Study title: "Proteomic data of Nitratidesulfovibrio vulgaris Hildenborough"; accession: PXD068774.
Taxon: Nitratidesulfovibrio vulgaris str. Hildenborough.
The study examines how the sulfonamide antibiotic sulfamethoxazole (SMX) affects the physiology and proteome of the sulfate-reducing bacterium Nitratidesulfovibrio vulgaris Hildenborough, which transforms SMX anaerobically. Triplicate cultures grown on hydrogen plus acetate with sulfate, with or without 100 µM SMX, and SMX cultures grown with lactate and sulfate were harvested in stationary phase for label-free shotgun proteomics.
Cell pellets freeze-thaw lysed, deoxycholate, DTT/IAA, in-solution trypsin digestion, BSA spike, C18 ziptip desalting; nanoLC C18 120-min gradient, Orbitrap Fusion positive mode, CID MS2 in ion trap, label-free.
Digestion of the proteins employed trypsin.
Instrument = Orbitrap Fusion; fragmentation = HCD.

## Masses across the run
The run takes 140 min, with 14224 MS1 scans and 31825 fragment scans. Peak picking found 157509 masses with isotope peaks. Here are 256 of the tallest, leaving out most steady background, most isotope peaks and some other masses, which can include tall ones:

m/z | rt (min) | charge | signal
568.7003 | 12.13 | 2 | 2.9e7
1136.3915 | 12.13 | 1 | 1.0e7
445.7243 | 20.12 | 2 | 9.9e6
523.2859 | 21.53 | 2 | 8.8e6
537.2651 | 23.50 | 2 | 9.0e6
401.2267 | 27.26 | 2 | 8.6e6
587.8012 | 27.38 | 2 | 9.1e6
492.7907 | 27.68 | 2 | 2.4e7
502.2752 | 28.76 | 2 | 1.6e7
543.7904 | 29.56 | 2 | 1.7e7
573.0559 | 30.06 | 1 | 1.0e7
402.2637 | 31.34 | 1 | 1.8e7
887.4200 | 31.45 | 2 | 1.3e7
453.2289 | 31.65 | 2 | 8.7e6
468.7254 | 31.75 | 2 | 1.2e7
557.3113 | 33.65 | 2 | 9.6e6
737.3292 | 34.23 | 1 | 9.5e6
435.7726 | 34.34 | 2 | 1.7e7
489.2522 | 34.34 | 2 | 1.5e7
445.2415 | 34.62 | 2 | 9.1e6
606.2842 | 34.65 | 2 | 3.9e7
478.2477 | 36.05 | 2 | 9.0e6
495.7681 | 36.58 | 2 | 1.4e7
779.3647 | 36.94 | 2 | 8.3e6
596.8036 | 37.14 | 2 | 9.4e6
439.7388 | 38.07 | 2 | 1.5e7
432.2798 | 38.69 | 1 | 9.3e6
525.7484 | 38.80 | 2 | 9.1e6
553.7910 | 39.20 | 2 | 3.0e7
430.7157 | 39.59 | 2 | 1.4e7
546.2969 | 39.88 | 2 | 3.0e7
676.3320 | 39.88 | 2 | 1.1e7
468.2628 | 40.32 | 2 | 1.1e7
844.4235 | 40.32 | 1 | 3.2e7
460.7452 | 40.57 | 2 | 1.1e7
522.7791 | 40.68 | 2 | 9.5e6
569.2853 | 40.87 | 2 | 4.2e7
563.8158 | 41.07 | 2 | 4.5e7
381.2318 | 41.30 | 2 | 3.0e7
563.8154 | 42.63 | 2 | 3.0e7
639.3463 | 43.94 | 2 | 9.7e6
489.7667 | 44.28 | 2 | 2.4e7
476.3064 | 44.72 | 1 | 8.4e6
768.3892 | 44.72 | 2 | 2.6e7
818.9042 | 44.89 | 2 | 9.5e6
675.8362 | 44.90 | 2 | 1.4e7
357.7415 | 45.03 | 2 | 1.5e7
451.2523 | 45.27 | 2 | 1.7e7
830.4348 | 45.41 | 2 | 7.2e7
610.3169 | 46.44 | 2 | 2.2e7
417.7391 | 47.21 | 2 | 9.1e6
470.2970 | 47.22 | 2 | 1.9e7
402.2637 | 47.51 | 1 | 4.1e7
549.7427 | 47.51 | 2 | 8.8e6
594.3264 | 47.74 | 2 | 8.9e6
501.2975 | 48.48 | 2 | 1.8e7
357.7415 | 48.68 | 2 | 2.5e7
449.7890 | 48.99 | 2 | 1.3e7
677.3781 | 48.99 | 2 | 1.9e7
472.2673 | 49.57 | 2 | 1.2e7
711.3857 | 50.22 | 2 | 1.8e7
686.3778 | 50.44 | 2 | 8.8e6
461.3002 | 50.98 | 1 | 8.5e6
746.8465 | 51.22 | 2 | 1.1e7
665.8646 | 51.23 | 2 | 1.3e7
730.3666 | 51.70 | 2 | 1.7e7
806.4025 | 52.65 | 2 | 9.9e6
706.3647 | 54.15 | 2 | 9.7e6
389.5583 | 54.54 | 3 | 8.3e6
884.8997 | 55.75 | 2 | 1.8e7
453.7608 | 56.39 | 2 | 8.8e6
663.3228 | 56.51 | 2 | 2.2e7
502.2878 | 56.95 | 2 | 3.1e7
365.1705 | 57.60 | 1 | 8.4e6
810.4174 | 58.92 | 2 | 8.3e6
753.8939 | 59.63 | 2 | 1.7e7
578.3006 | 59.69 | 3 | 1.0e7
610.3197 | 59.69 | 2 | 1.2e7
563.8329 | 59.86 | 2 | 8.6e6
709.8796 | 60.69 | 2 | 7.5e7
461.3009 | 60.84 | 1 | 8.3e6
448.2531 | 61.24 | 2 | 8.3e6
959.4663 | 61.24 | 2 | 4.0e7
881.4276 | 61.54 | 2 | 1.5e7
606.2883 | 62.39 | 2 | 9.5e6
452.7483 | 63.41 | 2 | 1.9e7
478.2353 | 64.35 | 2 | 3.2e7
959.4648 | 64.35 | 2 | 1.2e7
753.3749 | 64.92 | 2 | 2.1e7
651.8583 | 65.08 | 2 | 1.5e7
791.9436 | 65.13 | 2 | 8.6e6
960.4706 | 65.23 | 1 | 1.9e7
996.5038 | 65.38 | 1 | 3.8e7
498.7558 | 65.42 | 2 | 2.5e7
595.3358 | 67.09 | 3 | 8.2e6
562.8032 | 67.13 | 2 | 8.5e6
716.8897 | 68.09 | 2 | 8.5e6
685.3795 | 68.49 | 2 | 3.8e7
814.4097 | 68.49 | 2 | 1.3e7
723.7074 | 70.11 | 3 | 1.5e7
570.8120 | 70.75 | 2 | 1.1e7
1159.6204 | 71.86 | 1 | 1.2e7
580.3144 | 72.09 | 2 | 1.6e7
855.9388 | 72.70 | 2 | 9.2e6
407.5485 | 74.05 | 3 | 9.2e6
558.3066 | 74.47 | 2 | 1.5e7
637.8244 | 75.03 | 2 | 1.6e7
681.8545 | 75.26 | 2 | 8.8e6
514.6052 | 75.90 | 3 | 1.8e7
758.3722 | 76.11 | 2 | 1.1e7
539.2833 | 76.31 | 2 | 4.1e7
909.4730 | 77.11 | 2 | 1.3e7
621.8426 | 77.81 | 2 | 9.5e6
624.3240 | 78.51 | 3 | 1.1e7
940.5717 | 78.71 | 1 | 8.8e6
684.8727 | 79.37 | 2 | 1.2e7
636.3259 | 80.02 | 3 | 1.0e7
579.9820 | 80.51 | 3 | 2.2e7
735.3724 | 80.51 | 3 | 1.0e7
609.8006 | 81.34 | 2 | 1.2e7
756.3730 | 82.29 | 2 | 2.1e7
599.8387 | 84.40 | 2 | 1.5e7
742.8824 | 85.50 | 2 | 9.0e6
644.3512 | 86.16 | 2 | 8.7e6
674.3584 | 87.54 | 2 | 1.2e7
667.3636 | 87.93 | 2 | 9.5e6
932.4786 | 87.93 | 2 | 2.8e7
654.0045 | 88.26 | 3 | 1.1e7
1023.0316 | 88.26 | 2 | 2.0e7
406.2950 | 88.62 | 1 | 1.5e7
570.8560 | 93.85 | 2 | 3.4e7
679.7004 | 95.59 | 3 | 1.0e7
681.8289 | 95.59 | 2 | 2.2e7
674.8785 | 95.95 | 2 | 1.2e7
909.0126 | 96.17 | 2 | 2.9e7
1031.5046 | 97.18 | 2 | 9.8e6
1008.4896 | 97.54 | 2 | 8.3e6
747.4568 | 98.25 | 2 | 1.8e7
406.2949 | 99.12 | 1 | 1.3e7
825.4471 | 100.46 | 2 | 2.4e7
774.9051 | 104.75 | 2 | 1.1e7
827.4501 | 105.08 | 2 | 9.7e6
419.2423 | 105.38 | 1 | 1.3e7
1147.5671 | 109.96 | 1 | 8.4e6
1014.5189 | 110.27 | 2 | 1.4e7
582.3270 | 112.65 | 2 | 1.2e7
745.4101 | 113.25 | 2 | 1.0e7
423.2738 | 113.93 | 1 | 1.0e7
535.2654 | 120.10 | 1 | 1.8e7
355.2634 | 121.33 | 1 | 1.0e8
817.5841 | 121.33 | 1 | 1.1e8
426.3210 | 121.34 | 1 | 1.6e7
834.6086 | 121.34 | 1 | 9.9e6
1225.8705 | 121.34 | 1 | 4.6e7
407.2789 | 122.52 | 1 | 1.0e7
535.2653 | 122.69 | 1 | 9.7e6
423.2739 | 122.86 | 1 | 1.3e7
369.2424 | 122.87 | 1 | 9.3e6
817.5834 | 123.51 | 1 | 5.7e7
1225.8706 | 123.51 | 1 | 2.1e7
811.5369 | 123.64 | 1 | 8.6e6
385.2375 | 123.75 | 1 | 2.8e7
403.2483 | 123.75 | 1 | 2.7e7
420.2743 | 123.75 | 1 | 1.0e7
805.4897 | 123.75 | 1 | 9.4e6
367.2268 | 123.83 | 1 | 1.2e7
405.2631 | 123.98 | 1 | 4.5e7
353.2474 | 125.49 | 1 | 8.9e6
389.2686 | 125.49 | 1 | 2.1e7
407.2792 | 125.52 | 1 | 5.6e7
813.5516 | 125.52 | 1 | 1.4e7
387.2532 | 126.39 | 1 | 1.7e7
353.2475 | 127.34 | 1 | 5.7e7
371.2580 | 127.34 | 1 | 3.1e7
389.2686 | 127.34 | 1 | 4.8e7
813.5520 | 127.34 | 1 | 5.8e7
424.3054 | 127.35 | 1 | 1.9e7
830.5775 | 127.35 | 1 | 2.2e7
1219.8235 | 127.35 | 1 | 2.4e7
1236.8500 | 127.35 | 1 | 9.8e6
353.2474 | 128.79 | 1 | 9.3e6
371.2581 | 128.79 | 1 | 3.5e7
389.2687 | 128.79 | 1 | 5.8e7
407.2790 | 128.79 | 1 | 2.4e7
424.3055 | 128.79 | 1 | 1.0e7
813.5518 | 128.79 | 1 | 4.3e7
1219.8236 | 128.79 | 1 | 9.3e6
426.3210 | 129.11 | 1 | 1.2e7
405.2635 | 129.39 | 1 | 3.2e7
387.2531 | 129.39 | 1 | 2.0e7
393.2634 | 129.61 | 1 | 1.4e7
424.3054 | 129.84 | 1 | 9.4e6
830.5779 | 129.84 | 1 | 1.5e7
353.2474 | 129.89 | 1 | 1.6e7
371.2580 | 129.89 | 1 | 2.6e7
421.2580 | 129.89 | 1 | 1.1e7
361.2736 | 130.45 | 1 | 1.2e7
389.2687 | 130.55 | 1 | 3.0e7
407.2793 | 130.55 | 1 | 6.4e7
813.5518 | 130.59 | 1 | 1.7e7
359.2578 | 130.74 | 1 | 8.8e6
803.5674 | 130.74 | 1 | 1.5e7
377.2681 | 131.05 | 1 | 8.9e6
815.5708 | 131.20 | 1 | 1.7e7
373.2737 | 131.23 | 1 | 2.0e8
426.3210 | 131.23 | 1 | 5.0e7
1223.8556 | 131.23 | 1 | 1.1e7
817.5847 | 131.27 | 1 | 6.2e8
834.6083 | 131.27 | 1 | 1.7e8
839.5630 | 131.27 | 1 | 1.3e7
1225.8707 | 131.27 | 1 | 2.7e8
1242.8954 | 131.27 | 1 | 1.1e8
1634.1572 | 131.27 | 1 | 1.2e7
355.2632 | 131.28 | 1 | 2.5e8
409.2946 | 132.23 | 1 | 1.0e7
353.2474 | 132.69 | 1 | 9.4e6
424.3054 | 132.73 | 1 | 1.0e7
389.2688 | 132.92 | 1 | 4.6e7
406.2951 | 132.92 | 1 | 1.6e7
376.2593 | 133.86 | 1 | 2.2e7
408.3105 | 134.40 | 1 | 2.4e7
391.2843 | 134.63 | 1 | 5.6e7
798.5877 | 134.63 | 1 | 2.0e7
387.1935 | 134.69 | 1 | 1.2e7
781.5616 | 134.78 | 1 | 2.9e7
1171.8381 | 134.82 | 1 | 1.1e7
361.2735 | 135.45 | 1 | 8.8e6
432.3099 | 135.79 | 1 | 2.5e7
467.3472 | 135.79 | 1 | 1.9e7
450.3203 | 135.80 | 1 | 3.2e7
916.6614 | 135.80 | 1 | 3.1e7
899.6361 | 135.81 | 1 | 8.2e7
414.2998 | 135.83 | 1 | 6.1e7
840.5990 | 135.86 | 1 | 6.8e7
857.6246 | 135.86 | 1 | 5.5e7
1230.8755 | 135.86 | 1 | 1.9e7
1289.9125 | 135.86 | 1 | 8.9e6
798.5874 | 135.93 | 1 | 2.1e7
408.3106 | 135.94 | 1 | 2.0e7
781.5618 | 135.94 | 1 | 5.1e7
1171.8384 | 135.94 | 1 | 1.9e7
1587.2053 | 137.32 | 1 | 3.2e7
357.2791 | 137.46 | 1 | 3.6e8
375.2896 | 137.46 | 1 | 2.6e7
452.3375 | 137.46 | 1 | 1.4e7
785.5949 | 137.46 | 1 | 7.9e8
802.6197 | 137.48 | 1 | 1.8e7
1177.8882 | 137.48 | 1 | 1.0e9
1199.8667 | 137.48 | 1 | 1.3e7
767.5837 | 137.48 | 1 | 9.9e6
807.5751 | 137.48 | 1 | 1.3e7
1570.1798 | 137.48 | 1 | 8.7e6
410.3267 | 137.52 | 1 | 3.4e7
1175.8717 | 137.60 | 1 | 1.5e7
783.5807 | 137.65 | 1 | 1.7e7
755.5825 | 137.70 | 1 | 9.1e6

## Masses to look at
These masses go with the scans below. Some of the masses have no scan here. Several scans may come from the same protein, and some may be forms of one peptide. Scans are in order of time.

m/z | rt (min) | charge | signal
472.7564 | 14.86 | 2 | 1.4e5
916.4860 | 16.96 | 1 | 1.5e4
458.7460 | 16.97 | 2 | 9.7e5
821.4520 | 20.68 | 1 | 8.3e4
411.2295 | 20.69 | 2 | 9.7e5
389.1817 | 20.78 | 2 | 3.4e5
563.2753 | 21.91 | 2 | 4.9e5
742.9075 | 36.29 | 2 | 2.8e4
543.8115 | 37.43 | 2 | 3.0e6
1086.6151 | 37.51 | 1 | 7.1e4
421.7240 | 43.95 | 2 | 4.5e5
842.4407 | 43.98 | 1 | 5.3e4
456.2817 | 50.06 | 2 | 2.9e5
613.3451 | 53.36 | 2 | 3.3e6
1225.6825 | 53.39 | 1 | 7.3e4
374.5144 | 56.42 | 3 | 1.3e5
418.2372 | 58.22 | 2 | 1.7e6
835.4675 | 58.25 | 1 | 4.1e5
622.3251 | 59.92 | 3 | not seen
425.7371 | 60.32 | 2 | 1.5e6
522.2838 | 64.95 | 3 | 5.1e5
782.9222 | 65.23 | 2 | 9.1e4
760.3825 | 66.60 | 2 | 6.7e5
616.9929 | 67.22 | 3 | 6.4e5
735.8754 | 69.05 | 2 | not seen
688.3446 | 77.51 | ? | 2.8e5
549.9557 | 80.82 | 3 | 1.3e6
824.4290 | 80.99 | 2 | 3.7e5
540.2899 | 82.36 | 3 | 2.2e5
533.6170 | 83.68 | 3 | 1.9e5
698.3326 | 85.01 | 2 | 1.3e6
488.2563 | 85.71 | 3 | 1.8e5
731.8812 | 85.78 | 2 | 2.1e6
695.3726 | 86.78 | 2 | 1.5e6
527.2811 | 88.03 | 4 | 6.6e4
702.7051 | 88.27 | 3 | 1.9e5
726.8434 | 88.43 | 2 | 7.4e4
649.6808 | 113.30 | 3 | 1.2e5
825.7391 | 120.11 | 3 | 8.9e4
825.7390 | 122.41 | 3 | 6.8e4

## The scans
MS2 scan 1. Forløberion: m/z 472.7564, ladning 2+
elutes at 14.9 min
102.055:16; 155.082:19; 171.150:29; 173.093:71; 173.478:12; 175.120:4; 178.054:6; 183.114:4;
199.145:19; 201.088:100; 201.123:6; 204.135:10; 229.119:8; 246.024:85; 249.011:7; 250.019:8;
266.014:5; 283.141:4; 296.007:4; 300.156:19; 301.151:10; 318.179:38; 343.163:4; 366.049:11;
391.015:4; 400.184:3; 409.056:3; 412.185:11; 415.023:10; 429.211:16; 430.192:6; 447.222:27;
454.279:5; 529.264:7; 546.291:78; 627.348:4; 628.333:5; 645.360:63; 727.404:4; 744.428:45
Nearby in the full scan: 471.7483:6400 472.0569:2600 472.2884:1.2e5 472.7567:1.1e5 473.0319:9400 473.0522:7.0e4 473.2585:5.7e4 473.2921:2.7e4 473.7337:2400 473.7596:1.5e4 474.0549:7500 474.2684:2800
Shortlist:
- AEVVVENGK (near certain, 99%)
Ion assignments:
imm. E	102.055
int VV-CO	171.150
a2	173.093
int VV	199.145
b2	201.088
int EV-CO	201.123
y2	204.135
int EV	229.119
b3	300.156
y3-NH3	301.151
y3	318.179
int VEN	343.163
int VENG	400.184
y4-H2O	429.211
y4-NH3	430.192
y4	447.222
y5-NH3	529.264
y5	546.291
y6-H2O	627.348
y6-NH3	628.333
y6	645.360
y7-NH3	727.404
y7	744.428

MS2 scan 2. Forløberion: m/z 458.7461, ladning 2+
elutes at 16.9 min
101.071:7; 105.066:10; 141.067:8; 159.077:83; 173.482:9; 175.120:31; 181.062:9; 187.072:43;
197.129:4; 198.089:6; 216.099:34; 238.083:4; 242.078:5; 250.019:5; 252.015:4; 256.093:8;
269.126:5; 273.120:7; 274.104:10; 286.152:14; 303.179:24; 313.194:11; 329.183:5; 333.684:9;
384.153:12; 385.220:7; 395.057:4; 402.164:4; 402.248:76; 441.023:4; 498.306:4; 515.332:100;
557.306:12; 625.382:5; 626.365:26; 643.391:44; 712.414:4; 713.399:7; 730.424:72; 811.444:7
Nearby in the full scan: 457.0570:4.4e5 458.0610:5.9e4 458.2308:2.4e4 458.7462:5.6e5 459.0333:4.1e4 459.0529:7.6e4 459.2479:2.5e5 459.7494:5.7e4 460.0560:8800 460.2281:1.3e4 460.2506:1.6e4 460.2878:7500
Shortlist:
- DASQIVQR (near certain, 99%)
Ion assignments:
imm. Q	101.071
a2	159.077
y1	175.120
b2	187.072
int SQ-H2O	198.089
int SQ	216.099
b3-H2O	256.093
b3	274.104
y2-NH3	286.152
y2	303.179
int SQI	329.183
b4-H2O	384.153
y3-NH3	385.220
b4	402.164
y3	402.248
y4-NH3	498.306
y4	515.332
y5-NH3	626.365
y5	643.391
y6-H2O	712.414
y6-NH3	713.399
y6	730.424

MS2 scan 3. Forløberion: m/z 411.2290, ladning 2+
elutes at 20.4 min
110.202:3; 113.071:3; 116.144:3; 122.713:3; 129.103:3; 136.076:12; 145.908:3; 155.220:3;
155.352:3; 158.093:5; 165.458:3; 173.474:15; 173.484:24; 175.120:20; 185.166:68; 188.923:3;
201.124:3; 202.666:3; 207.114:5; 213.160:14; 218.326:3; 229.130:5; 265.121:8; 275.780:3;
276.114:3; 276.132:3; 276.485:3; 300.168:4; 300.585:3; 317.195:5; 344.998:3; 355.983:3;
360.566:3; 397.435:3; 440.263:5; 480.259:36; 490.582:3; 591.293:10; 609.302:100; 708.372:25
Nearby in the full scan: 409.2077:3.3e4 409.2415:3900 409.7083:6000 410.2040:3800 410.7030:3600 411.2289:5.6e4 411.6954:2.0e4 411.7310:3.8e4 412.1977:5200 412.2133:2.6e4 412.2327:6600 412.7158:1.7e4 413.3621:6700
Shortlist:
- LVEYAAR (near certain, 98%)
Ion assignments:
imm. Y	136.076
y1-NH3	158.093
y1	175.120
a2	185.166
b2	213.160
y2-NH3	229.130
y3-NH3	300.168
y3	317.195
y4	480.259
y5-H2O	591.293
y5	609.302
y6	708.372

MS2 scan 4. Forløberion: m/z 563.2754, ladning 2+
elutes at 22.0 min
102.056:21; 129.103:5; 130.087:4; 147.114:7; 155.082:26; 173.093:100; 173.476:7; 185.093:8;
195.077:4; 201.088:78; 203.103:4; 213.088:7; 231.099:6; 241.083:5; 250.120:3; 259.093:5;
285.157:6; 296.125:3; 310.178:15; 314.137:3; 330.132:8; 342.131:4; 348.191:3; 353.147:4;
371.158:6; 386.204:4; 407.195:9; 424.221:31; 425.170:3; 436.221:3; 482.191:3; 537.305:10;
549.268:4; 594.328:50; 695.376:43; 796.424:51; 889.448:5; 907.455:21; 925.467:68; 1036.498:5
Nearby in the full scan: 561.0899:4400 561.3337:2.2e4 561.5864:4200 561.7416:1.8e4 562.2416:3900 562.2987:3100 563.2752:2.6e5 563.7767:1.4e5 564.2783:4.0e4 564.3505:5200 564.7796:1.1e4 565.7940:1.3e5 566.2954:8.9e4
Shortlist:
- AEETTGLNYK (near certain, 99%)
Ion assignments:
imm. E	102.056
y1-H2O	129.103
y1-NH3	130.087
y1	147.114
a2	173.093
int TT-H2O	185.093
b2	201.088
int TT	203.103
int ET-H2O	213.088
int ET	231.099
int EE-H2O	241.083
int EE	259.093
int GLN	285.157
y2	310.178
b3	330.132
y6++	348.191
int TGLN	386.204
y3-NH3	407.195
y3	424.221
y4	537.305
y5	594.328
y6	695.376
y7	796.424
y8-H2O	907.455
y8	925.467
y9-H2O	1036.498

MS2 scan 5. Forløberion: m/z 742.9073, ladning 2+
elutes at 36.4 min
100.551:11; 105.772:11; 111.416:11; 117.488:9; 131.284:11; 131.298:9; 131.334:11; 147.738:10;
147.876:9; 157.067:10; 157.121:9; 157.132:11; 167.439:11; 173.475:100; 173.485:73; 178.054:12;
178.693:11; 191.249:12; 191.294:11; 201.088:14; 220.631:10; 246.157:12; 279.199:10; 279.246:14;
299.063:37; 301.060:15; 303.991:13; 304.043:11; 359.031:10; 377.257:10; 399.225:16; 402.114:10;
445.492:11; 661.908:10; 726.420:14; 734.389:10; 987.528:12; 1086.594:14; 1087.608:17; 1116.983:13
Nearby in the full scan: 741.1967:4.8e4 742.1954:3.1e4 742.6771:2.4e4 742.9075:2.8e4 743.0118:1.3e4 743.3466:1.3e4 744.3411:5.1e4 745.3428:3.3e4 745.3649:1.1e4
Compared with scan 1, the neutral mass is about 540.30 Da heavier. Recurring here: scan 1's b2. Moved by the same mass: scan 1's y4 to 987.528 (y9 here), y5 to 1086.594 (y10 here).
Shortlist:
- AEVVVENGKVVDAR (very likely, 90%)
Ion assignments:
b2	201.088
y2	246.157
b4	399.225
parent-NH3++	734.389
y9	987.528
y10	1086.594

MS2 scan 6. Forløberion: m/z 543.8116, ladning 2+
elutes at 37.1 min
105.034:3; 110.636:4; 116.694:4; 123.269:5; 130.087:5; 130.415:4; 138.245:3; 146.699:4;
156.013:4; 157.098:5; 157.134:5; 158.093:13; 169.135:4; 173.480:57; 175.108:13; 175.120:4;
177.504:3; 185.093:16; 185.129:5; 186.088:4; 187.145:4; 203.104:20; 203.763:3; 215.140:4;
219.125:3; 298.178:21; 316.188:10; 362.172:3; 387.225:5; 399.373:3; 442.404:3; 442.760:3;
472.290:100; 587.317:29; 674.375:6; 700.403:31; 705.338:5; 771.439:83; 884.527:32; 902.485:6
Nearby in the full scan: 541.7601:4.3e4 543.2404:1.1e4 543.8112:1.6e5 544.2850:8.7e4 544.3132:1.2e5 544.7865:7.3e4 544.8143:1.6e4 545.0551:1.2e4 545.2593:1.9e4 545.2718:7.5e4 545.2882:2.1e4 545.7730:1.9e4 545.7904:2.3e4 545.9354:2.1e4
Shortlist:
- TTIAIDPVTR (near certain, 99%)
Ion assignments:
int IA-CO	157.134
y1-NH3	158.093
a2	175.108
y1	175.120
b2-H2O	185.093
int IA	185.129
int TI-CO	187.145
b2	203.104
int TI	215.140
b3-H2O	298.178
b3	316.188
b4	387.225
y4	472.290
y5	587.317
y6	700.403
y7	771.439
y8	884.527

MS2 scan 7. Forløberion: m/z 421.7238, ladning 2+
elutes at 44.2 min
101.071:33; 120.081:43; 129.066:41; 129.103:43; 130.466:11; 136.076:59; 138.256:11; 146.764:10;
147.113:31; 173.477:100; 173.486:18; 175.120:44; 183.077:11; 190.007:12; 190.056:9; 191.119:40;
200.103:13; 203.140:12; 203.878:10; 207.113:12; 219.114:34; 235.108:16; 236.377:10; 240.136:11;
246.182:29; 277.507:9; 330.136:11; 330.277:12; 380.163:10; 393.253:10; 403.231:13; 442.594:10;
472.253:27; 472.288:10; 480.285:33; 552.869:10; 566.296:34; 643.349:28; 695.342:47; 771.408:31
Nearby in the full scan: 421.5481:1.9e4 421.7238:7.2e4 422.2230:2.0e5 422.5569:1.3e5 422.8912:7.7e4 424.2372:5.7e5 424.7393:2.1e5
Shortlist:
- AGAYSFVK (near certain, 99%)
Ion assignments:
a2	101.071
imm. F	120.081
b2	129.066
y1-H2O	129.103
imm. Y	136.076
y1	147.113
b3	200.103
y2	246.182
y3	393.253
y4	480.285
y5	643.349
y7	771.408

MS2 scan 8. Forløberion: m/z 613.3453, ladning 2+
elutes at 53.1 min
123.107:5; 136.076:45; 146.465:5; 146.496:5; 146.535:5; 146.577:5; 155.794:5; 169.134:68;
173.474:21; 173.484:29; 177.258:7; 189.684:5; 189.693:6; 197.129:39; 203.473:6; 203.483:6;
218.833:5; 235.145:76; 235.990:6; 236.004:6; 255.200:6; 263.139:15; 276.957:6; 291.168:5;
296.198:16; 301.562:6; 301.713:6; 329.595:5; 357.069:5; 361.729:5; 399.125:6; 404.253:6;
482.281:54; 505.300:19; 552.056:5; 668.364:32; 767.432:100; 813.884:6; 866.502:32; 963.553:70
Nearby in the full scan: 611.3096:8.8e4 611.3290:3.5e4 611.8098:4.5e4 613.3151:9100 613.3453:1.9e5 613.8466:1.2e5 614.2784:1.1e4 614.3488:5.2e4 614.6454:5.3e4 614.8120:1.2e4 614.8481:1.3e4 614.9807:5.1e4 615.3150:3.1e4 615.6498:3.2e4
Shortlist:
- YVPVVYTIGSK (near certain, 99%)
Ion assignments:
imm. Y	136.076
int VP-CO	169.134
int VP	197.129
a2	235.145
b2	263.139
y3	291.168
int VPV	296.198
y4	404.253
y9++	482.281
y5	505.300
y6	668.364
y7	767.432
y8	866.502
y9	963.553

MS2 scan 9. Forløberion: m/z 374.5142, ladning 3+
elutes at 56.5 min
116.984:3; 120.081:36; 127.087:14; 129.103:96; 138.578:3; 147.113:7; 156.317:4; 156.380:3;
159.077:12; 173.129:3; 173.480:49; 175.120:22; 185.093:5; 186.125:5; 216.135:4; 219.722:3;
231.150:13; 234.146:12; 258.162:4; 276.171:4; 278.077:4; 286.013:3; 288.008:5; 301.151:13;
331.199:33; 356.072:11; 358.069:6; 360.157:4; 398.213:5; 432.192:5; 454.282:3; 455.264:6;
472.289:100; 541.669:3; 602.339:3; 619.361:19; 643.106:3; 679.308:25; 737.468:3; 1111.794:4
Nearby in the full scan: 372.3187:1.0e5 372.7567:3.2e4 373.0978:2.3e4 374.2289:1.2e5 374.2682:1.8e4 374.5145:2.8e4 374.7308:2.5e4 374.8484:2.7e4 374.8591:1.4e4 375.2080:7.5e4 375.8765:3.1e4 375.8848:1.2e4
Shortlist:
- GKDMPFDPSK (near certain, 99%)
Ion assignments:
imm. F	120.081
y1-H2O	129.103
y1	147.113
b2	186.125
y2-H2O	216.135
y2	234.146
b3	301.151
y3	331.199
int PFD	360.157
b4	432.192

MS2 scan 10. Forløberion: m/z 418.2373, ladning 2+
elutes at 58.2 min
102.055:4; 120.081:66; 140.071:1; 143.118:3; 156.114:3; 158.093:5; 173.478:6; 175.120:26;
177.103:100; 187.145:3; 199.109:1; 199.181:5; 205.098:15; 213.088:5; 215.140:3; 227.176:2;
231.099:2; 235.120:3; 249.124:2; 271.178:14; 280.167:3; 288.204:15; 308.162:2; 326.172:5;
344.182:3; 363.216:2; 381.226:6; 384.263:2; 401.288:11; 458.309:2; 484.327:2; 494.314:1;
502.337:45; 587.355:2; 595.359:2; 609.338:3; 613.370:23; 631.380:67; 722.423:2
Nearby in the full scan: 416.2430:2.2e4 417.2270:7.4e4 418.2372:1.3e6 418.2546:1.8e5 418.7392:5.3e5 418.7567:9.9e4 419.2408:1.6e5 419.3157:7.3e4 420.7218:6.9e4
Shortlist:
- GFETILR (near certain, 99%)
Ion assignments:
imm. E	102.055
imm. F	120.081
y1-NH3	158.093
y1	175.120
a2	177.103
int TI-CO	187.145
b2	205.098
int ET-H2O	213.088
int TI	215.140
int ET	231.099
y2-NH3	271.178
y2	288.204
int ETI-H2O	326.172
int ETI	344.182
y3-NH3	384.263
y3	401.288
y4-H2O	484.327
y4	502.337
y5-H2O	613.370
y5	631.380
Another precursor seems to contribute: ILDLPHK/2 at m/z 418.26, with b2 227.176, y3 381.226, y4 494.314, y5 609.338, y6 722.423

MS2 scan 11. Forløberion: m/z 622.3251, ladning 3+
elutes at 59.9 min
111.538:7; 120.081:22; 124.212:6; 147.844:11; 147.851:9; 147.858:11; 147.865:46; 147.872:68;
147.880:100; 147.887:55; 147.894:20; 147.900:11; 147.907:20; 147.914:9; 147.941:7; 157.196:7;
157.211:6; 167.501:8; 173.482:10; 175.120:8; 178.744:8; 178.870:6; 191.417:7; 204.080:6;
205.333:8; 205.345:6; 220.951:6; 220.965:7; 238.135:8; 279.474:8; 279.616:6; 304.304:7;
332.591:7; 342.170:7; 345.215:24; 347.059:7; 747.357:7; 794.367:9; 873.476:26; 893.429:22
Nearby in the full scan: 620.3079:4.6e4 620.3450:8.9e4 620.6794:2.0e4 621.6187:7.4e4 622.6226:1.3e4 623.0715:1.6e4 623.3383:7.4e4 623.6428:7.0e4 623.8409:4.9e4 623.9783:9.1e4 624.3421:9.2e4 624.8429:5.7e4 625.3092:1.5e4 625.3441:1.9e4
Shortlist:
- M(+15.99)PHVQGQVVGGATEIPTK (toss-up, 55%)
Ion assignments:
y3	345.215
b7	794.367
y9	873.476
b8	893.429

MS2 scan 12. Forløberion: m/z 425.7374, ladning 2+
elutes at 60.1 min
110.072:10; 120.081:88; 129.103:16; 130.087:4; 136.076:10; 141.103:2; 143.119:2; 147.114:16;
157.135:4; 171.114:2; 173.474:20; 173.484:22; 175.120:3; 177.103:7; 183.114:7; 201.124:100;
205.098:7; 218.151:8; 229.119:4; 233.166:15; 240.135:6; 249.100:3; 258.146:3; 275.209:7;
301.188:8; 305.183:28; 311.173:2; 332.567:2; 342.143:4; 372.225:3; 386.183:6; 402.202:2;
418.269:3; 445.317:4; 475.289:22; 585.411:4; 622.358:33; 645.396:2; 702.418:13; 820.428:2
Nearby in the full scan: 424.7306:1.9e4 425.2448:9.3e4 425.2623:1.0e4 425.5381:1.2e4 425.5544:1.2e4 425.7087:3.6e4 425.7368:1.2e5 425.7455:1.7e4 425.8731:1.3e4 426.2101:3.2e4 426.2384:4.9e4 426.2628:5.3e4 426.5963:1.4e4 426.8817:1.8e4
Shortlist:
- DLFGISAK (near certain, 99%)
Ion assignments:
imm. F	120.081
y1-H2O	129.103
y1-NH3	130.087
int GI-CO	143.119
y1	147.114
int GI	171.114
int FG-CO	177.103
a2	201.124
int FG	205.098
y2	218.151
b2	229.119
int GIS-H2O	240.135
int GIS	258.146
y3	305.183
y4	418.269
y5	475.289
y6	622.358

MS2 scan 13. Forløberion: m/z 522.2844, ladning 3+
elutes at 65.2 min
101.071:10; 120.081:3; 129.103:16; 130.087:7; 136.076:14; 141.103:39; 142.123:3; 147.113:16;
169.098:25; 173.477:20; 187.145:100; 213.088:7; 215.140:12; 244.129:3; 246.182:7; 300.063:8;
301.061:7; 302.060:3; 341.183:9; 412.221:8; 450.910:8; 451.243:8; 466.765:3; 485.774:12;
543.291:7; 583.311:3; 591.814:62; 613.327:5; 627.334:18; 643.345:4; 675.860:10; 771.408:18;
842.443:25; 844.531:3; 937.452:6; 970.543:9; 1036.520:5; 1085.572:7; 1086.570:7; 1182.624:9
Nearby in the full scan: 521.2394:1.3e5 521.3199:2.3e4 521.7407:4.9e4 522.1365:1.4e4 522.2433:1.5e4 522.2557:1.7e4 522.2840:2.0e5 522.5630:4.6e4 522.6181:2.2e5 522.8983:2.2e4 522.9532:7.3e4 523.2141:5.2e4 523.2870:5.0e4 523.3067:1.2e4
Relative to scan 7, the neutral mass is about 722.40 Da heavier. Recurring here: that scan's y1, y2, y5 and y7.
Shortlist:
- TIPAPDKAGAYSFVK (near certain, 99%)
Ion assignments:
imm. F	120.081
y1-H2O	129.103
y1-NH3	130.087
imm. Y	136.076
int PA-CO	141.103
y1	147.113
int PA	169.098
a2	187.145
int PD	213.088
b2	215.140
int DK	244.129
y2	246.182
int PDK	341.183
int APDK	412.221
y13+++	450.910
y13+++ iso1	451.243
y9++	485.774
b11++	543.291
y11++	591.814
y12++	627.334
y5	643.345
y13++	675.860
y7	771.408
y8	842.443
y9	970.543
b11	1085.572
b11 iso1	1086.570
y11	1182.624

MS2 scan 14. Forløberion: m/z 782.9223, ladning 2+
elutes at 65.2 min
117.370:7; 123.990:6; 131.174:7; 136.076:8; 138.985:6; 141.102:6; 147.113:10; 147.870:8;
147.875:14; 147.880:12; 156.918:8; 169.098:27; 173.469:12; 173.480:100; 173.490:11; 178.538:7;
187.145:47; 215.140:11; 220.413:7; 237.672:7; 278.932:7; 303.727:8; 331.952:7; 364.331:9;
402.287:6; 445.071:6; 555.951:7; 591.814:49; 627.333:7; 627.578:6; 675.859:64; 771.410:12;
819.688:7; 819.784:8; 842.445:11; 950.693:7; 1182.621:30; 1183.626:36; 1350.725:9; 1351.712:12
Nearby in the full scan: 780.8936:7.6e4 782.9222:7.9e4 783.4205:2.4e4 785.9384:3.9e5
Same neutral mass as scan 13, in a different charge state and at about the same time. The peaks in common include scan 13's b2, y1, y7, y8, y11, y11++, y12++ and y13++.
Shortlist:
- TIPAPDKAGAYSFVK (very likely, 90%)
Ion assignments:
imm. Y	136.076
int PA-CO	141.102
y1	147.113
int PA	169.098
a2	187.145
b2	215.140
y11++	591.814
y12++	627.333
y13++	675.859
y7	771.410
y8	842.445
y11	1182.621
y11 iso1	1183.626

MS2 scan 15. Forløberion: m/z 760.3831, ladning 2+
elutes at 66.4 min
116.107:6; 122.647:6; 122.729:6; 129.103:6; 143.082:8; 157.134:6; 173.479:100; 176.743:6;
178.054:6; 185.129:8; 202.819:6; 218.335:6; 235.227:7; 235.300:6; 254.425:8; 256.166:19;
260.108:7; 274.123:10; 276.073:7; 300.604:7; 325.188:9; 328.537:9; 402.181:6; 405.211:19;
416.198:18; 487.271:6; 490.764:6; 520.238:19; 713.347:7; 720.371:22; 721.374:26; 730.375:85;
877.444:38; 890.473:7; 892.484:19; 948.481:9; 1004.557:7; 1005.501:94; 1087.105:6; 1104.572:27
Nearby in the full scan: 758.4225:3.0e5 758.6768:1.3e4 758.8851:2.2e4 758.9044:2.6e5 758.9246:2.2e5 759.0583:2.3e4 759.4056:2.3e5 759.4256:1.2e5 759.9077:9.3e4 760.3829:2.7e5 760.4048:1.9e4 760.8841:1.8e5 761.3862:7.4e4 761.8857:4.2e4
Shortlist:
- AALC(+57.02)VGAFPLDNSGK (near certain, 99%)
Ion assignments:
y1-H2O	129.103
b2	143.082
int AL-CO	157.134
int AL	185.129
b3	256.166
int C(+57.02)V	260.108
int LC(+57.02)	274.123
y4	405.211
b4	416.198
y5	520.238
y7-NH3	713.347
y7	730.375
y8	877.444
y9	948.481
y10	1005.501
y11	1104.572

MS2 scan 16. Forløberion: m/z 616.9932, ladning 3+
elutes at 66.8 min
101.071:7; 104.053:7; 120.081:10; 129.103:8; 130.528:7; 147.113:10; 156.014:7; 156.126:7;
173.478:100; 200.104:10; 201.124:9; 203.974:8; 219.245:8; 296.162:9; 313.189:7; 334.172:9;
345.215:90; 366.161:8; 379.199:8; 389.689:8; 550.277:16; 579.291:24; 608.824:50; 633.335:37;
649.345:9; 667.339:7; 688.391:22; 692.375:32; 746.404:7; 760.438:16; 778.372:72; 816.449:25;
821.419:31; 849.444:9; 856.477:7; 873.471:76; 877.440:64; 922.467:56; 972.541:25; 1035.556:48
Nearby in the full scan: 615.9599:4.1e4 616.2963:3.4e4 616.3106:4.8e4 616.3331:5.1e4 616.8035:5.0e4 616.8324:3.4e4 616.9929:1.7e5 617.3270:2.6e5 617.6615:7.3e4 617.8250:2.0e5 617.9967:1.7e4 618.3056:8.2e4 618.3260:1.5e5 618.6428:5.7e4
Shortlist:
- MPHVQGQVVGGATEIPTK (very likely, 90%)
Ion assignments:
imm. Q	101.071
imm. M	104.053
y1-H2O	129.103
y1	147.113
y3	345.215
b3	366.161
b7++	389.689
y6	688.391
b7	778.372
y8	816.449
a8	849.444
y9	873.471
b8	877.440
y10	972.541
Another precursor seems to contribute: QALTELFEQR/2 at m/z 617.82, with b2 200.104, b3 313.189, y4 579.291, y5 692.375, y6 821.419, y7 922.467, y8 1035.556

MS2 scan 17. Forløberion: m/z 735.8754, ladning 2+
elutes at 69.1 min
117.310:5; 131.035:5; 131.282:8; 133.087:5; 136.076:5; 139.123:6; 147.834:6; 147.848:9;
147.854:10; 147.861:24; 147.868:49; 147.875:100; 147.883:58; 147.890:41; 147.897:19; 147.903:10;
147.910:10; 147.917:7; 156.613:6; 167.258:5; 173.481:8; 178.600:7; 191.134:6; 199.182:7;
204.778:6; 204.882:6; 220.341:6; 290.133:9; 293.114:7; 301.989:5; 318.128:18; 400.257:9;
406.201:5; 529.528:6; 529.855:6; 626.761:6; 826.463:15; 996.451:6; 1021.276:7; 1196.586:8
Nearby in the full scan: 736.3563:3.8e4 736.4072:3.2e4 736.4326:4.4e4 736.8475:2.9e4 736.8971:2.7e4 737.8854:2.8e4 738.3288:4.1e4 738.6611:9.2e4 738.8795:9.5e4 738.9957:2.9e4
Shortlist:
- MWVNNPELSPVGK (very likely, 90%)
Ion assignments:
a2	290.133
b2	318.128
y4	400.257
y8	826.463

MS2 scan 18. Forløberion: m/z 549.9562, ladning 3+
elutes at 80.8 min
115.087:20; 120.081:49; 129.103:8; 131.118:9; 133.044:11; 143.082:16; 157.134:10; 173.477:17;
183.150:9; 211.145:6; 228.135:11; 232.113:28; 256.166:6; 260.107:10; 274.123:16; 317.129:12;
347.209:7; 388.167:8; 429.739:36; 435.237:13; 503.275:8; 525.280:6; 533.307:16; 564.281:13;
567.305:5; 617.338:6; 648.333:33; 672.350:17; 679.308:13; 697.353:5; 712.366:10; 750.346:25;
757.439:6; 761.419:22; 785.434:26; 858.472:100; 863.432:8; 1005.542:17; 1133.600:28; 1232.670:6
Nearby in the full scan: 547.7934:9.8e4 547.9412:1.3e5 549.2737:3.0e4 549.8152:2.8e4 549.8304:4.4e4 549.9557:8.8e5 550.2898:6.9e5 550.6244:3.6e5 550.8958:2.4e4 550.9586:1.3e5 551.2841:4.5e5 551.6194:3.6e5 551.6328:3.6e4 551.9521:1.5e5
Compared with scan 15, the neutral mass is about 128.10 Da heavier. The peaks in common include scan 15's b2 and b3. Moved by the same mass: scan 15's y4 to 533.307 (y5 here), y5 to 648.333 (y6 here), y7 to 858.472 (y8 here), y8 to 1005.542 (y9 here), y10 to 1133.600 (y11 here).
Shortlist:
- AALC(+57.02)VGAFPLDNSGKK (near certain, 99%)
Ion assignments:
a2	115.087
imm. F	120.081
y1-H2O	129.103
imm. C(cam)	133.044
b2	143.082
int PL-CO	183.150
int PL	211.145
int VGA	228.135
int C(+57.02)V-CO	232.113
b3	256.166
int C(+57.02)V	260.107
int LC(+57.02)	274.123
int C(+57.02)VG	317.129
int C(+57.02)VGA	388.167
y8++	429.739
y9++	503.275
y5	533.307
y11++	567.305
y6	648.333
y7	761.419
y8	858.472
y9	1005.542
y11	1133.600
y12	1232.670

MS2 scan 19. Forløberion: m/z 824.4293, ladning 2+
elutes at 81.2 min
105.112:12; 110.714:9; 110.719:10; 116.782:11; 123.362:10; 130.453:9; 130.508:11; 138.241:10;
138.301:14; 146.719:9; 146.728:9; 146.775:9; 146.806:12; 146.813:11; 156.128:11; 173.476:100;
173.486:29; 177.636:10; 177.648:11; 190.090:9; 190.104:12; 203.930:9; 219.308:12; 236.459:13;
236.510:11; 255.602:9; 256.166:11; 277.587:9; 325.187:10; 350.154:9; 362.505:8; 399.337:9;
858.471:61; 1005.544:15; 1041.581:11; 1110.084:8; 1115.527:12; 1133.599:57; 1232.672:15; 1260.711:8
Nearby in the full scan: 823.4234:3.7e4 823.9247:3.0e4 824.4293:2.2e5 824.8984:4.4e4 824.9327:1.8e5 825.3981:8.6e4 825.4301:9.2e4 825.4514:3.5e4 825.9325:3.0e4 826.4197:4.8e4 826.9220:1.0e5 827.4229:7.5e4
The same neutral mass as scan 18, at another charge and at about the same time. The peaks in common include scan 18's b3, y8, y9, y11 and y12.
Shortlist:
- AALC(+57.02)VGAFPLDNSGKK (very likely, 90%)
Ion assignments:
b3	256.166
y8	858.471
y9	1005.544
y11	1133.599
y12	1232.672

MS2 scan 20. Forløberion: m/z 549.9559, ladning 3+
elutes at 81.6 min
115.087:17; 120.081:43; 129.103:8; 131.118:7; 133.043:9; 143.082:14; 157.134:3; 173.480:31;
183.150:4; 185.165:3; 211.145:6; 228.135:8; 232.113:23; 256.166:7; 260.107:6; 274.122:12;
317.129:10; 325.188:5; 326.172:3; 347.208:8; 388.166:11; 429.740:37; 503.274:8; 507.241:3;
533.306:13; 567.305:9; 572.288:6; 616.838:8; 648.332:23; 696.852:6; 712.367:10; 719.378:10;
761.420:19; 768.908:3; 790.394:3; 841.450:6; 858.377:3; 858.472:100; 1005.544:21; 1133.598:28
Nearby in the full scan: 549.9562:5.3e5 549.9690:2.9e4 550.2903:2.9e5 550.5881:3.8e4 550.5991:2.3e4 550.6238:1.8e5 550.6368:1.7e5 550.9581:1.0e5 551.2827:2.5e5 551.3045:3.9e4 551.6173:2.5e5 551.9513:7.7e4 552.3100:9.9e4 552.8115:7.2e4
The same precursor as scan 18. Shared peaks include scan 18's y6, y7, y8, y8++, y9, y9++, y11 and y11++.
Shortlist:
- AALC(+57.02)VGAFPLDNSGKK (near certain, 99%)
Ion assignments:
a2	115.087
imm. F	120.081
y1-H2O	129.103
imm. C(cam)	133.043
b2	143.082
int PL-CO	183.150
int PL	211.145
int VGA	228.135
int C(+57.02)V-CO	232.113
b3	256.166
int C(+57.02)V	260.107
int LC(+57.02)	274.122
int C(+57.02)VG	317.129
int PLD	326.172
int C(+57.02)VGA	388.166
y8++	429.740
y9++	503.274
y5	533.306
y11++	567.305
b6	572.288
y12++	616.838
y6	648.332
y13++	696.852
y7	761.420
b8	790.394
y8-NH3	841.450
y8	858.472
y9	1005.544
y11	1133.598

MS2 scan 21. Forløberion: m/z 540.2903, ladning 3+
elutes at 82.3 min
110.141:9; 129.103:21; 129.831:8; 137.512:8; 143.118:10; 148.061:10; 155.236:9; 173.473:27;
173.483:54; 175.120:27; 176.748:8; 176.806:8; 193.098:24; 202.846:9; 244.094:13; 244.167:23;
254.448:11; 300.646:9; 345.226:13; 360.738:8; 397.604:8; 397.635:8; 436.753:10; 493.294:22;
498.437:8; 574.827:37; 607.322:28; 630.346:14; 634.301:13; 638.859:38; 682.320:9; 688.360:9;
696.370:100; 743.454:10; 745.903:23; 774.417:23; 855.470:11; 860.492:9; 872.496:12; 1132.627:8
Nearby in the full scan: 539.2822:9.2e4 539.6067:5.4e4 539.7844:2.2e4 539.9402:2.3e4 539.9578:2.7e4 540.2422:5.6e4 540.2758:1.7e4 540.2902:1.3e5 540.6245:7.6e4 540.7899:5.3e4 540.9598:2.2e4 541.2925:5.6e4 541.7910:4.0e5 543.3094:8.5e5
Shortlist:
- AGVDQYIEALEVRR (near certain, 99%)
Ion assignments:
y1	175.120
int DQ	244.094
y7++	436.753
y8++	493.294
y9++	574.827
y10-NH3++	630.346
y10++	638.859
y11++	696.370
y6	743.454
y12++	745.903
y13++	774.417
y7-NH3	855.470
y7	872.496

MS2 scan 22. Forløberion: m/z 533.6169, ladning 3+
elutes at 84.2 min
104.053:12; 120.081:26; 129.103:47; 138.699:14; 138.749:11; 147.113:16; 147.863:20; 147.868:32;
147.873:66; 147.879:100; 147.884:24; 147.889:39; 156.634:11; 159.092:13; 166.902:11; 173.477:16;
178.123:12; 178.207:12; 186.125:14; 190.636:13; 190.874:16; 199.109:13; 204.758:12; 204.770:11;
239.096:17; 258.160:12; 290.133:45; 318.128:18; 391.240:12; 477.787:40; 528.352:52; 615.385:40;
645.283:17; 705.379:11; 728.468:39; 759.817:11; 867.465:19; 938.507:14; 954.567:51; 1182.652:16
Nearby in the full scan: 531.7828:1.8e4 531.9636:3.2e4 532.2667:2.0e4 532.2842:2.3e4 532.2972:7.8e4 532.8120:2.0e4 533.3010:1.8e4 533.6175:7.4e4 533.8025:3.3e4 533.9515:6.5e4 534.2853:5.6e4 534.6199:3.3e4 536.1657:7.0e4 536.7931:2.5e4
Relative to scan 17, the neutral mass is about 128.09 Da heavier. The peaks in common include scan 17's b2. Shifted by that mass: scan 17's y4 to 528.352 (y5 here), y8 to 954.567 (y9 here).
Shortlist:
- MWVNNPELSPVGKK (near certain, 99%)
Ion assignments:
imm. M	104.053
y1-H2O	129.103
y1	147.113
imm. W	159.092
a2	290.133
b2	318.128
y9++	477.787
y5	528.352
y6	615.385
b5	645.283
y7	728.468
y9	954.567
y11	1182.652

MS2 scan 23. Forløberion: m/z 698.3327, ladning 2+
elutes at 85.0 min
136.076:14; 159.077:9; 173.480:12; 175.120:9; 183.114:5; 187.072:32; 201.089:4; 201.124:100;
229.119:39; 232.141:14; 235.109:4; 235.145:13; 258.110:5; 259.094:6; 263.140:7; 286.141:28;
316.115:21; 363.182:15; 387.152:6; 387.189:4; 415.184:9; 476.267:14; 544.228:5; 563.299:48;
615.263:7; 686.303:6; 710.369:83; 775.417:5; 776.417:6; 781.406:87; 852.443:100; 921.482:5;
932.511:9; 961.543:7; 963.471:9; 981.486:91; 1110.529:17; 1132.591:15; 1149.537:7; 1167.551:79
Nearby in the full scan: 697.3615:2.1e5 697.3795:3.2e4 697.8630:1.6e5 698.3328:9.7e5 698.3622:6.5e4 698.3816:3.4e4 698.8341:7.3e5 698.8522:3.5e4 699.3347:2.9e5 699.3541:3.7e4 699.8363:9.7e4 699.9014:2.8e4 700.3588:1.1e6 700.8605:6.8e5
Shortlist:
- DLGEEAAFSLMGR (near certain, 99%)
Ion assignments:
int GE-CO	159.077
y1	175.120
int GE	187.072
int EA	201.089
a2	201.124
b2	229.119
y2	232.141
int FS	235.109
int EE	259.094
b3	286.141
int GEE	316.115
y3	363.182
int GEEA	387.152
a4	387.189
b4	415.184
y4	476.267
b5	544.228
y5	563.299
b6	615.263
b7	686.303
y6	710.369
y7	781.406
y8	852.443
y9-H2O	963.471
y9	981.486
y10	1110.529
y11-H2O	1149.537
y11	1167.551

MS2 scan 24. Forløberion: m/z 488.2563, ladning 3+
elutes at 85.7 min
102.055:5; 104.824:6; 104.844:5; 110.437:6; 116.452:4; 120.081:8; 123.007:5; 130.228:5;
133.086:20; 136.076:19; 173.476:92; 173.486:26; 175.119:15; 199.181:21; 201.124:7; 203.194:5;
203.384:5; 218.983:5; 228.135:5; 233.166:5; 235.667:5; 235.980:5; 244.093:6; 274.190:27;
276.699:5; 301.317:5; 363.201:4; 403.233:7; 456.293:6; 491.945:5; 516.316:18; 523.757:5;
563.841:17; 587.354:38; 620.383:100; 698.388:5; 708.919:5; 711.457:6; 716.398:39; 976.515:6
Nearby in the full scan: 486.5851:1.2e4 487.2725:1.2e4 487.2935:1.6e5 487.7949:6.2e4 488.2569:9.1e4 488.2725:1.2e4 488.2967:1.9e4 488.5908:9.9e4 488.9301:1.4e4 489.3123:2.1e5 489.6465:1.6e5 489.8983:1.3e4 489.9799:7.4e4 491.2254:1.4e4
Compared with scan 21, this peptide measures about 156.10 Da lighter. Recurring here: that scan's y1. Shifted by that mass: that scan's y6 to 587.354 (y5 here), y7 to 716.398 (y6 here).
Shortlist:
- AGVDQYIEALEVR (near certain, 99%)
Ion assignments:
imm. E	102.055
imm. Y	136.076
y1	175.119
b3	228.135
y2	274.190
y3	403.233
y4	516.316
y5	587.354
y6-H2O	698.388
y6	716.398

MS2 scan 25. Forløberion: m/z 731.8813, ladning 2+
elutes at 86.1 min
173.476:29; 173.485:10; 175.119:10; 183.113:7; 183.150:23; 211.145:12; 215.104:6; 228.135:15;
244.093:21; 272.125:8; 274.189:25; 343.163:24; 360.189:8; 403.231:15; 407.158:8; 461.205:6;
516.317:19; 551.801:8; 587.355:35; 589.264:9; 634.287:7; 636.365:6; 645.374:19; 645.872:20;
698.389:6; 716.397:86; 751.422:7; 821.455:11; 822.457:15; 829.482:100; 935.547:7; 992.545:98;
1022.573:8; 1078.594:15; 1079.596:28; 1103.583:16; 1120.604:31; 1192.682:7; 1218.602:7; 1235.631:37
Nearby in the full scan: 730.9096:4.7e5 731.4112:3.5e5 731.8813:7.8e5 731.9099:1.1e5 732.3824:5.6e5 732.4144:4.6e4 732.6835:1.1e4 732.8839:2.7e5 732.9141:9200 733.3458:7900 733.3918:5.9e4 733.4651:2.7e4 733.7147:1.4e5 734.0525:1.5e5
The same neutral mass as scan 24, in a different charge state and at about the same time. The peaks in common include that scan's b3, y1, y2, y3, y4, y5 and y6.
Shortlist:
- AGVDQYIEALEVR (near certain, 99%)
Ion assignments:
y1	175.119
int VD	215.104
b3	228.135
int DQ	244.093
int GVD	272.125
y2	274.189
b4	343.163
y3	403.231
int DQY	407.158
y4	516.317
y9-H2O++	551.801
y5	587.355
b6	634.287
y6-H2O	698.389
y6	716.397
y7	829.482
y8	992.545
y9-NH3	1103.583
y9	1120.604
y10-NH3	1218.602
y10	1235.631

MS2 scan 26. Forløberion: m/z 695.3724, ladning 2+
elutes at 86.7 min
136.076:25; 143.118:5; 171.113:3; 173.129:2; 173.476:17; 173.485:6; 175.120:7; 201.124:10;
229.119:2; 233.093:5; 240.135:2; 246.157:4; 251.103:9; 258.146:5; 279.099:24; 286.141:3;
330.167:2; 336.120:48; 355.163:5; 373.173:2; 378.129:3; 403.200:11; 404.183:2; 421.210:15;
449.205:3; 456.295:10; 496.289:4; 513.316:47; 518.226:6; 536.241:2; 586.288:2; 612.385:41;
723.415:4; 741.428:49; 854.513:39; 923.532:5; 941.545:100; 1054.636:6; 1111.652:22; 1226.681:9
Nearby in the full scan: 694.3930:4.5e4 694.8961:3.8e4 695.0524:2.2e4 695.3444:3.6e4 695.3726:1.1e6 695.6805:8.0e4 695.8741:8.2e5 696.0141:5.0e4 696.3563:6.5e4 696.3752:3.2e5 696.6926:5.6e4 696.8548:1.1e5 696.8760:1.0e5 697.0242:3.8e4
Shortlist:
- YDGLSLEVGPLAR (near certain, 99%)
Ion assignments:
imm. Y	136.076
int GL-CO	143.118
int GL	171.113
int LS-CO	173.129
y1	175.120
int LS	201.124
int EV	229.119
int GLS-H2O	240.135
y2	246.157
a2	251.103
int GLS	258.146
b2	279.099
int DGL	286.141
int SLE	330.167
b3	336.120
int DGLS	373.173
a4	421.210
b4	449.205
y4	456.295
y5-NH3	496.289
y5	513.316
b5-H2O	518.226
b5	536.241
y6	612.385
y7-H2O	723.415
y7	741.428
y8	854.513
y9-H2O	923.532
y9	941.545
y10	1054.636
y11	1111.652
y12	1226.681

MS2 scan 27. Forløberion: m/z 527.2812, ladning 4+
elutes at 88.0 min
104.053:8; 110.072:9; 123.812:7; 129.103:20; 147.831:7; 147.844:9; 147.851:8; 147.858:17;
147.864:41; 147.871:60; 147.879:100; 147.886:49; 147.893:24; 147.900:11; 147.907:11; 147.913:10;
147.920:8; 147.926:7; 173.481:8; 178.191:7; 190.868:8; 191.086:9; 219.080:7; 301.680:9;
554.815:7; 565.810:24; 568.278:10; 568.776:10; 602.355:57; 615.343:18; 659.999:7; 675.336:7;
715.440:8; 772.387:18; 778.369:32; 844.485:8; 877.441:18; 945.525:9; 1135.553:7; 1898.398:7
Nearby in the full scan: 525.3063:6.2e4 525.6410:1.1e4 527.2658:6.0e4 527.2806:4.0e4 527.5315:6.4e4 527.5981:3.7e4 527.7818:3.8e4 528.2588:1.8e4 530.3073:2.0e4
Relative to scan 16, the neutral mass is about 257.14 Da heavier. The peaks in common include that scan's b7 and b8. Shifted by that mass: that scan's y3 to 602.355 (y5 here), y6 to 945.525 (y8 here).
Shortlist:
- MPHVQGQVVGGATEIPTKEK (very likely, 90%)
Ion assignments:
imm. M	104.053
imm. H	110.072
y1-H2O	129.103
y5++	301.680
y11++	565.810
y5	602.355
y12++	615.343
y6	715.440
b7	778.369
y7	844.485
b8	877.441
y8	945.525

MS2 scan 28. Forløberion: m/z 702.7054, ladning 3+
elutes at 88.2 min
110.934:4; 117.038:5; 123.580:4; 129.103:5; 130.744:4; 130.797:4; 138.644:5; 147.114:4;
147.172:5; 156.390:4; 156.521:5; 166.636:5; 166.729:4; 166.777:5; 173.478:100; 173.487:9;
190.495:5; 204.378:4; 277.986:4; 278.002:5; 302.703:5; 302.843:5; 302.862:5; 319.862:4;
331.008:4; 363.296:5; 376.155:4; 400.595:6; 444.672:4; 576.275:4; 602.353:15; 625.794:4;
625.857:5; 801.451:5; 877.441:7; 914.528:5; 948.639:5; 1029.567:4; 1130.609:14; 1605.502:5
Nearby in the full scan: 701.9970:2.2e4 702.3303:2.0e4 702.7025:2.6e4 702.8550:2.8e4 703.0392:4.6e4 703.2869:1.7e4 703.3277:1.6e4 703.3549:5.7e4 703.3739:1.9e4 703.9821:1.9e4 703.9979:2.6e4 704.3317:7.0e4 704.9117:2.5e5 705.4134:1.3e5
Compared with scan 16, the neutral mass is about 257.14 Da heavier. Shared peaks include scan 16's b8 and y1. Moved by the same mass: scan 16's y3 to 602.353 (y5 here), y9 to 1130.609 (y11 here).
Shortlist:
- MPHVQGQVVGGATEIPTKEK (toss-up, 60%)
Ion assignments:
y1-H2O	129.103
y1	147.114
y5	602.353
b8	877.441
y11	1130.609

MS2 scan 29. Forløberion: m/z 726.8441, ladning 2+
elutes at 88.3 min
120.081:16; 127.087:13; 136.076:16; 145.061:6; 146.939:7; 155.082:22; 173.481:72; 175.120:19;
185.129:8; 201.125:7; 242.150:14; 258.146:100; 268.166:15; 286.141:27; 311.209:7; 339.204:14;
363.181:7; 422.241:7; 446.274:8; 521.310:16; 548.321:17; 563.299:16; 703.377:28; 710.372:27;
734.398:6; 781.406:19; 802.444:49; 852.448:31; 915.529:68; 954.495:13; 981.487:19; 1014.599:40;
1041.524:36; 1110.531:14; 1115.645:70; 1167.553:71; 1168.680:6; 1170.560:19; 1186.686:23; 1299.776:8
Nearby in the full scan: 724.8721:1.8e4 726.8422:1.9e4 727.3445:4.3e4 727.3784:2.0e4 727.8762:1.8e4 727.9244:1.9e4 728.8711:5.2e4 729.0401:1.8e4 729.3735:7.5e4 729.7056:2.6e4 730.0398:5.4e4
Shortlist:
- (+57.02)-DLGEEAAFSLMGR (toss-up, 50%)
- D(+57.02)LGEEAAFSLMGR (long shot, 20%)
Ion assignments (first sequence):
imm. F	120.081
a1	145.061
y1	175.120
a2	258.146
b2	286.141
y3	363.181
y5	563.299
y6	710.372
y7	781.406
y8	852.448
y9	981.487
y10	1110.531
y11	1167.553

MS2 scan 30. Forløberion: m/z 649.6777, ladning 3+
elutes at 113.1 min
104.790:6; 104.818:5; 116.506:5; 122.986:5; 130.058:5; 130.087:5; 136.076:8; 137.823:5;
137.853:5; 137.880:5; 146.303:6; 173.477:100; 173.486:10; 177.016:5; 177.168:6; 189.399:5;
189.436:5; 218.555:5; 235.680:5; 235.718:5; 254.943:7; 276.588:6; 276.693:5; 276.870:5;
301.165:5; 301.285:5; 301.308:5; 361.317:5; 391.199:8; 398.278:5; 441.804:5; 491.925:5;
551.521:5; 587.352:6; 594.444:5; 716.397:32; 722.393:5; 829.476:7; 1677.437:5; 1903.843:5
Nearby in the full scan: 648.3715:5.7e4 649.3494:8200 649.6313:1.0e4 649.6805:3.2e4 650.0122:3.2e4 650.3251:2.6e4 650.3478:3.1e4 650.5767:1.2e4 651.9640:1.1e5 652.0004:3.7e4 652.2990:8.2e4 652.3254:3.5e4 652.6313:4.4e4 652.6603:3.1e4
Against scan 25, the neutral mass is about 484.26 Da heavier. Recurring here: scan 25's y5, y6 and y7.
Shortlist:
- ELNKAGVDQYIEALEVR (toss-up, 60%)
Ion assignments:
imm. Y	136.076
y5	587.352
y6	716.397
y7	829.476

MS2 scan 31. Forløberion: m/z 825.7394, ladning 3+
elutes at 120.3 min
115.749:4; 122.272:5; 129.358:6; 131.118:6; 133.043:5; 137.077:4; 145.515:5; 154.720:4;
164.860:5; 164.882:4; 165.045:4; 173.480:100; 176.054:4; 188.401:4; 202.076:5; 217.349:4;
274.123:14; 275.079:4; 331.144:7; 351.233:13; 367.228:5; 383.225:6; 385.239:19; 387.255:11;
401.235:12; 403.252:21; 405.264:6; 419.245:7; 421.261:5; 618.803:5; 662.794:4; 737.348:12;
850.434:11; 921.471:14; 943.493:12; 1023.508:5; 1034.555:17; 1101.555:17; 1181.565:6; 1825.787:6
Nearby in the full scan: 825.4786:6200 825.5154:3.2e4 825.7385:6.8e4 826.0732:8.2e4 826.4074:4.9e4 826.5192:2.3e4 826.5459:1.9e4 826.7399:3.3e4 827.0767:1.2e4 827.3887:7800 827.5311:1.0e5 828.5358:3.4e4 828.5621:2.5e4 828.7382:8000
Shortlist:
- IC(+57.02)GVC(+57.02)PTAHSTASVLALDEAFGAK (very likely, 90%)
Ion assignments:
imm. C(cam)	133.043
b2	274.123
b3	331.144
b13-H2O++	662.794
y7	737.348
y8	850.434
y9	921.471
y19++	943.493
y20++	1023.508
y10	1034.555
y22++	1101.555
y23++	1181.565

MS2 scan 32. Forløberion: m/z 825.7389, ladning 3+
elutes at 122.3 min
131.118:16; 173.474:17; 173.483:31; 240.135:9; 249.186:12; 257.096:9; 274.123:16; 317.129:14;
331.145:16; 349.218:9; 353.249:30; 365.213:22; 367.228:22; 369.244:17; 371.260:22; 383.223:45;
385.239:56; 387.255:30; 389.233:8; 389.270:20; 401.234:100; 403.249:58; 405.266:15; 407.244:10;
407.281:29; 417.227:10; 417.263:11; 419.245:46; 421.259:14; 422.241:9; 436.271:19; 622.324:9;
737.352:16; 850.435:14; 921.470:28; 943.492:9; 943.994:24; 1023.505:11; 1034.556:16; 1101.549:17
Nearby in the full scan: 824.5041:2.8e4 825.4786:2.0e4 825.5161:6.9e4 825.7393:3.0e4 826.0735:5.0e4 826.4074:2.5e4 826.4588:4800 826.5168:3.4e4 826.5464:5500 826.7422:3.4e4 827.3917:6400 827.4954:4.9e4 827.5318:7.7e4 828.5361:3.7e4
Same precursor as scan 31, but 2 min later. Shared peaks include scan 31's b3, y7, y8, y9, y10, y19++, y20++ and y22++.
Shortlist:
- IC(+57.02)GVC(+57.02)PTAHSTASVLALDEAFGAK (very likely, 90%)
Ion assignments:
b2	274.123
b3	331.145
y4	422.241
y6	622.324
y7	737.352
y8	850.435
y9	921.470
y19++	943.492
y20++	1023.505
y10	1034.556
y22++	1101.549

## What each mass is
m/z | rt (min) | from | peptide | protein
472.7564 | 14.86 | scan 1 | AEVVVENGK | hysA
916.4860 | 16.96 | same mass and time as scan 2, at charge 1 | DASQIVQR | hysA
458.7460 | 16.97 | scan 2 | DASQIVQR | hysA
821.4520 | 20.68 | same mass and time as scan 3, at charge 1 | LVEYAAR | hysA
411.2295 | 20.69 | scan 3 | LVEYAAR | hysA
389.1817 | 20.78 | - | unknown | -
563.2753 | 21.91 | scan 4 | AEETTGLNYK | hysA
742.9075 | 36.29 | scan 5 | AEVVVENGKVVDAR | hysA
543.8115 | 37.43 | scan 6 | TTIAIDPVTR | hysA
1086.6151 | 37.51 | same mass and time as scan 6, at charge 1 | TTIAIDPVTR | hysA
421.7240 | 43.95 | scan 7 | AGAYSFVK | hysA
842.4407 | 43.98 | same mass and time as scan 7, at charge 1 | AGAYSFVK | hysA
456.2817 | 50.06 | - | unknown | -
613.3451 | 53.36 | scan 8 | YVPVVYTIGSK | hysA
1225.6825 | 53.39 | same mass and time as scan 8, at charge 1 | YVPVVYTIGSK | hysA
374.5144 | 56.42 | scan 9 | GKDMPFDPSK | hysA
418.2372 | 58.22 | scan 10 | GFETILR | hysA
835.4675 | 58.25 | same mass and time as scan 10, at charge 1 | GFETILR | hysA
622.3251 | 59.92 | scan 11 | M(+15.99)PHVQGQVVGGATEIPTK (uncertain) | hysA, if the peptide is right
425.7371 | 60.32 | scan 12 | DLFGISAK | hysA
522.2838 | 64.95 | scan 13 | TIPAPDKAGAYSFVK | hysA
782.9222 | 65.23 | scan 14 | TIPAPDKAGAYSFVK | hysA
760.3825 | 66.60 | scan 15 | AALC(+57.02)VGAFPLDNSGK | hysA
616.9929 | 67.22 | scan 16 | MPHVQGQVVGGATEIPTK | hysA
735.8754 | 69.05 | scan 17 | MWVNNPELSPVGK | hysA
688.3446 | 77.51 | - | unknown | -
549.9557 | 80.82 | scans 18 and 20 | AALC(+57.02)VGAFPLDNSGKK | hysA
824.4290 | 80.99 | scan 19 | AALC(+57.02)VGAFPLDNSGKK | hysA
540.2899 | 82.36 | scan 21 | AGVDQYIEALEVRR | hysA
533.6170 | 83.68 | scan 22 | MWVNNPELSPVGKK | hysA
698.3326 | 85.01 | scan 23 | DLGEEAAFSLMGR | hysA
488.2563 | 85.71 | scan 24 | AGVDQYIEALEVR | hysA
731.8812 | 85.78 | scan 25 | AGVDQYIEALEVR | hysA
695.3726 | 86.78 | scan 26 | YDGLSLEVGPLAR | hysA
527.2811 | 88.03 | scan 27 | MPHVQGQVVGGATEIPTKEK | hysA
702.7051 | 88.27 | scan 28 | MPHVQGQVVGGATEIPTKEK (uncertain) | hysA, if the peptide is right
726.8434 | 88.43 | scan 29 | (+57.02)-DLGEEAAFSLMGR (only a guess) | hysA, if the peptide is right
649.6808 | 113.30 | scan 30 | ELNKAGVDQYIEALEVR (uncertain) | hysA, if the peptide is right
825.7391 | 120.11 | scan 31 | IC(+57.02)GVC(+57.02)PTAHSTASVLALDEAFGAK | hysA
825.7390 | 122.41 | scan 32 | IC(+57.02)GVC(+57.02)PTAHSTASVLALDEAFGAK | hysA

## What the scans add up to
- Scans 1, 2, 3, 4, 5, 6, 7, 8, 9, 10, 12, 13, 14, 15, 16, 17, 18, 19, 20, 21, 22, 23, 24, 25, 26, 27, 31 and 32: 23 peptides of Periplasmic [NiFe] hydrogenase large subunit (hysA, Q72AS3). These scans cover residues 17-26, 33-46, 54-60, 66-97, 157-170, 183-209, 221-231, 244-259, 270-279, 290-299, 303-317, 321-347, 351-358 and 362-374 of its 510 residues. Scans 11, 28, 29 and 30 may belong here too.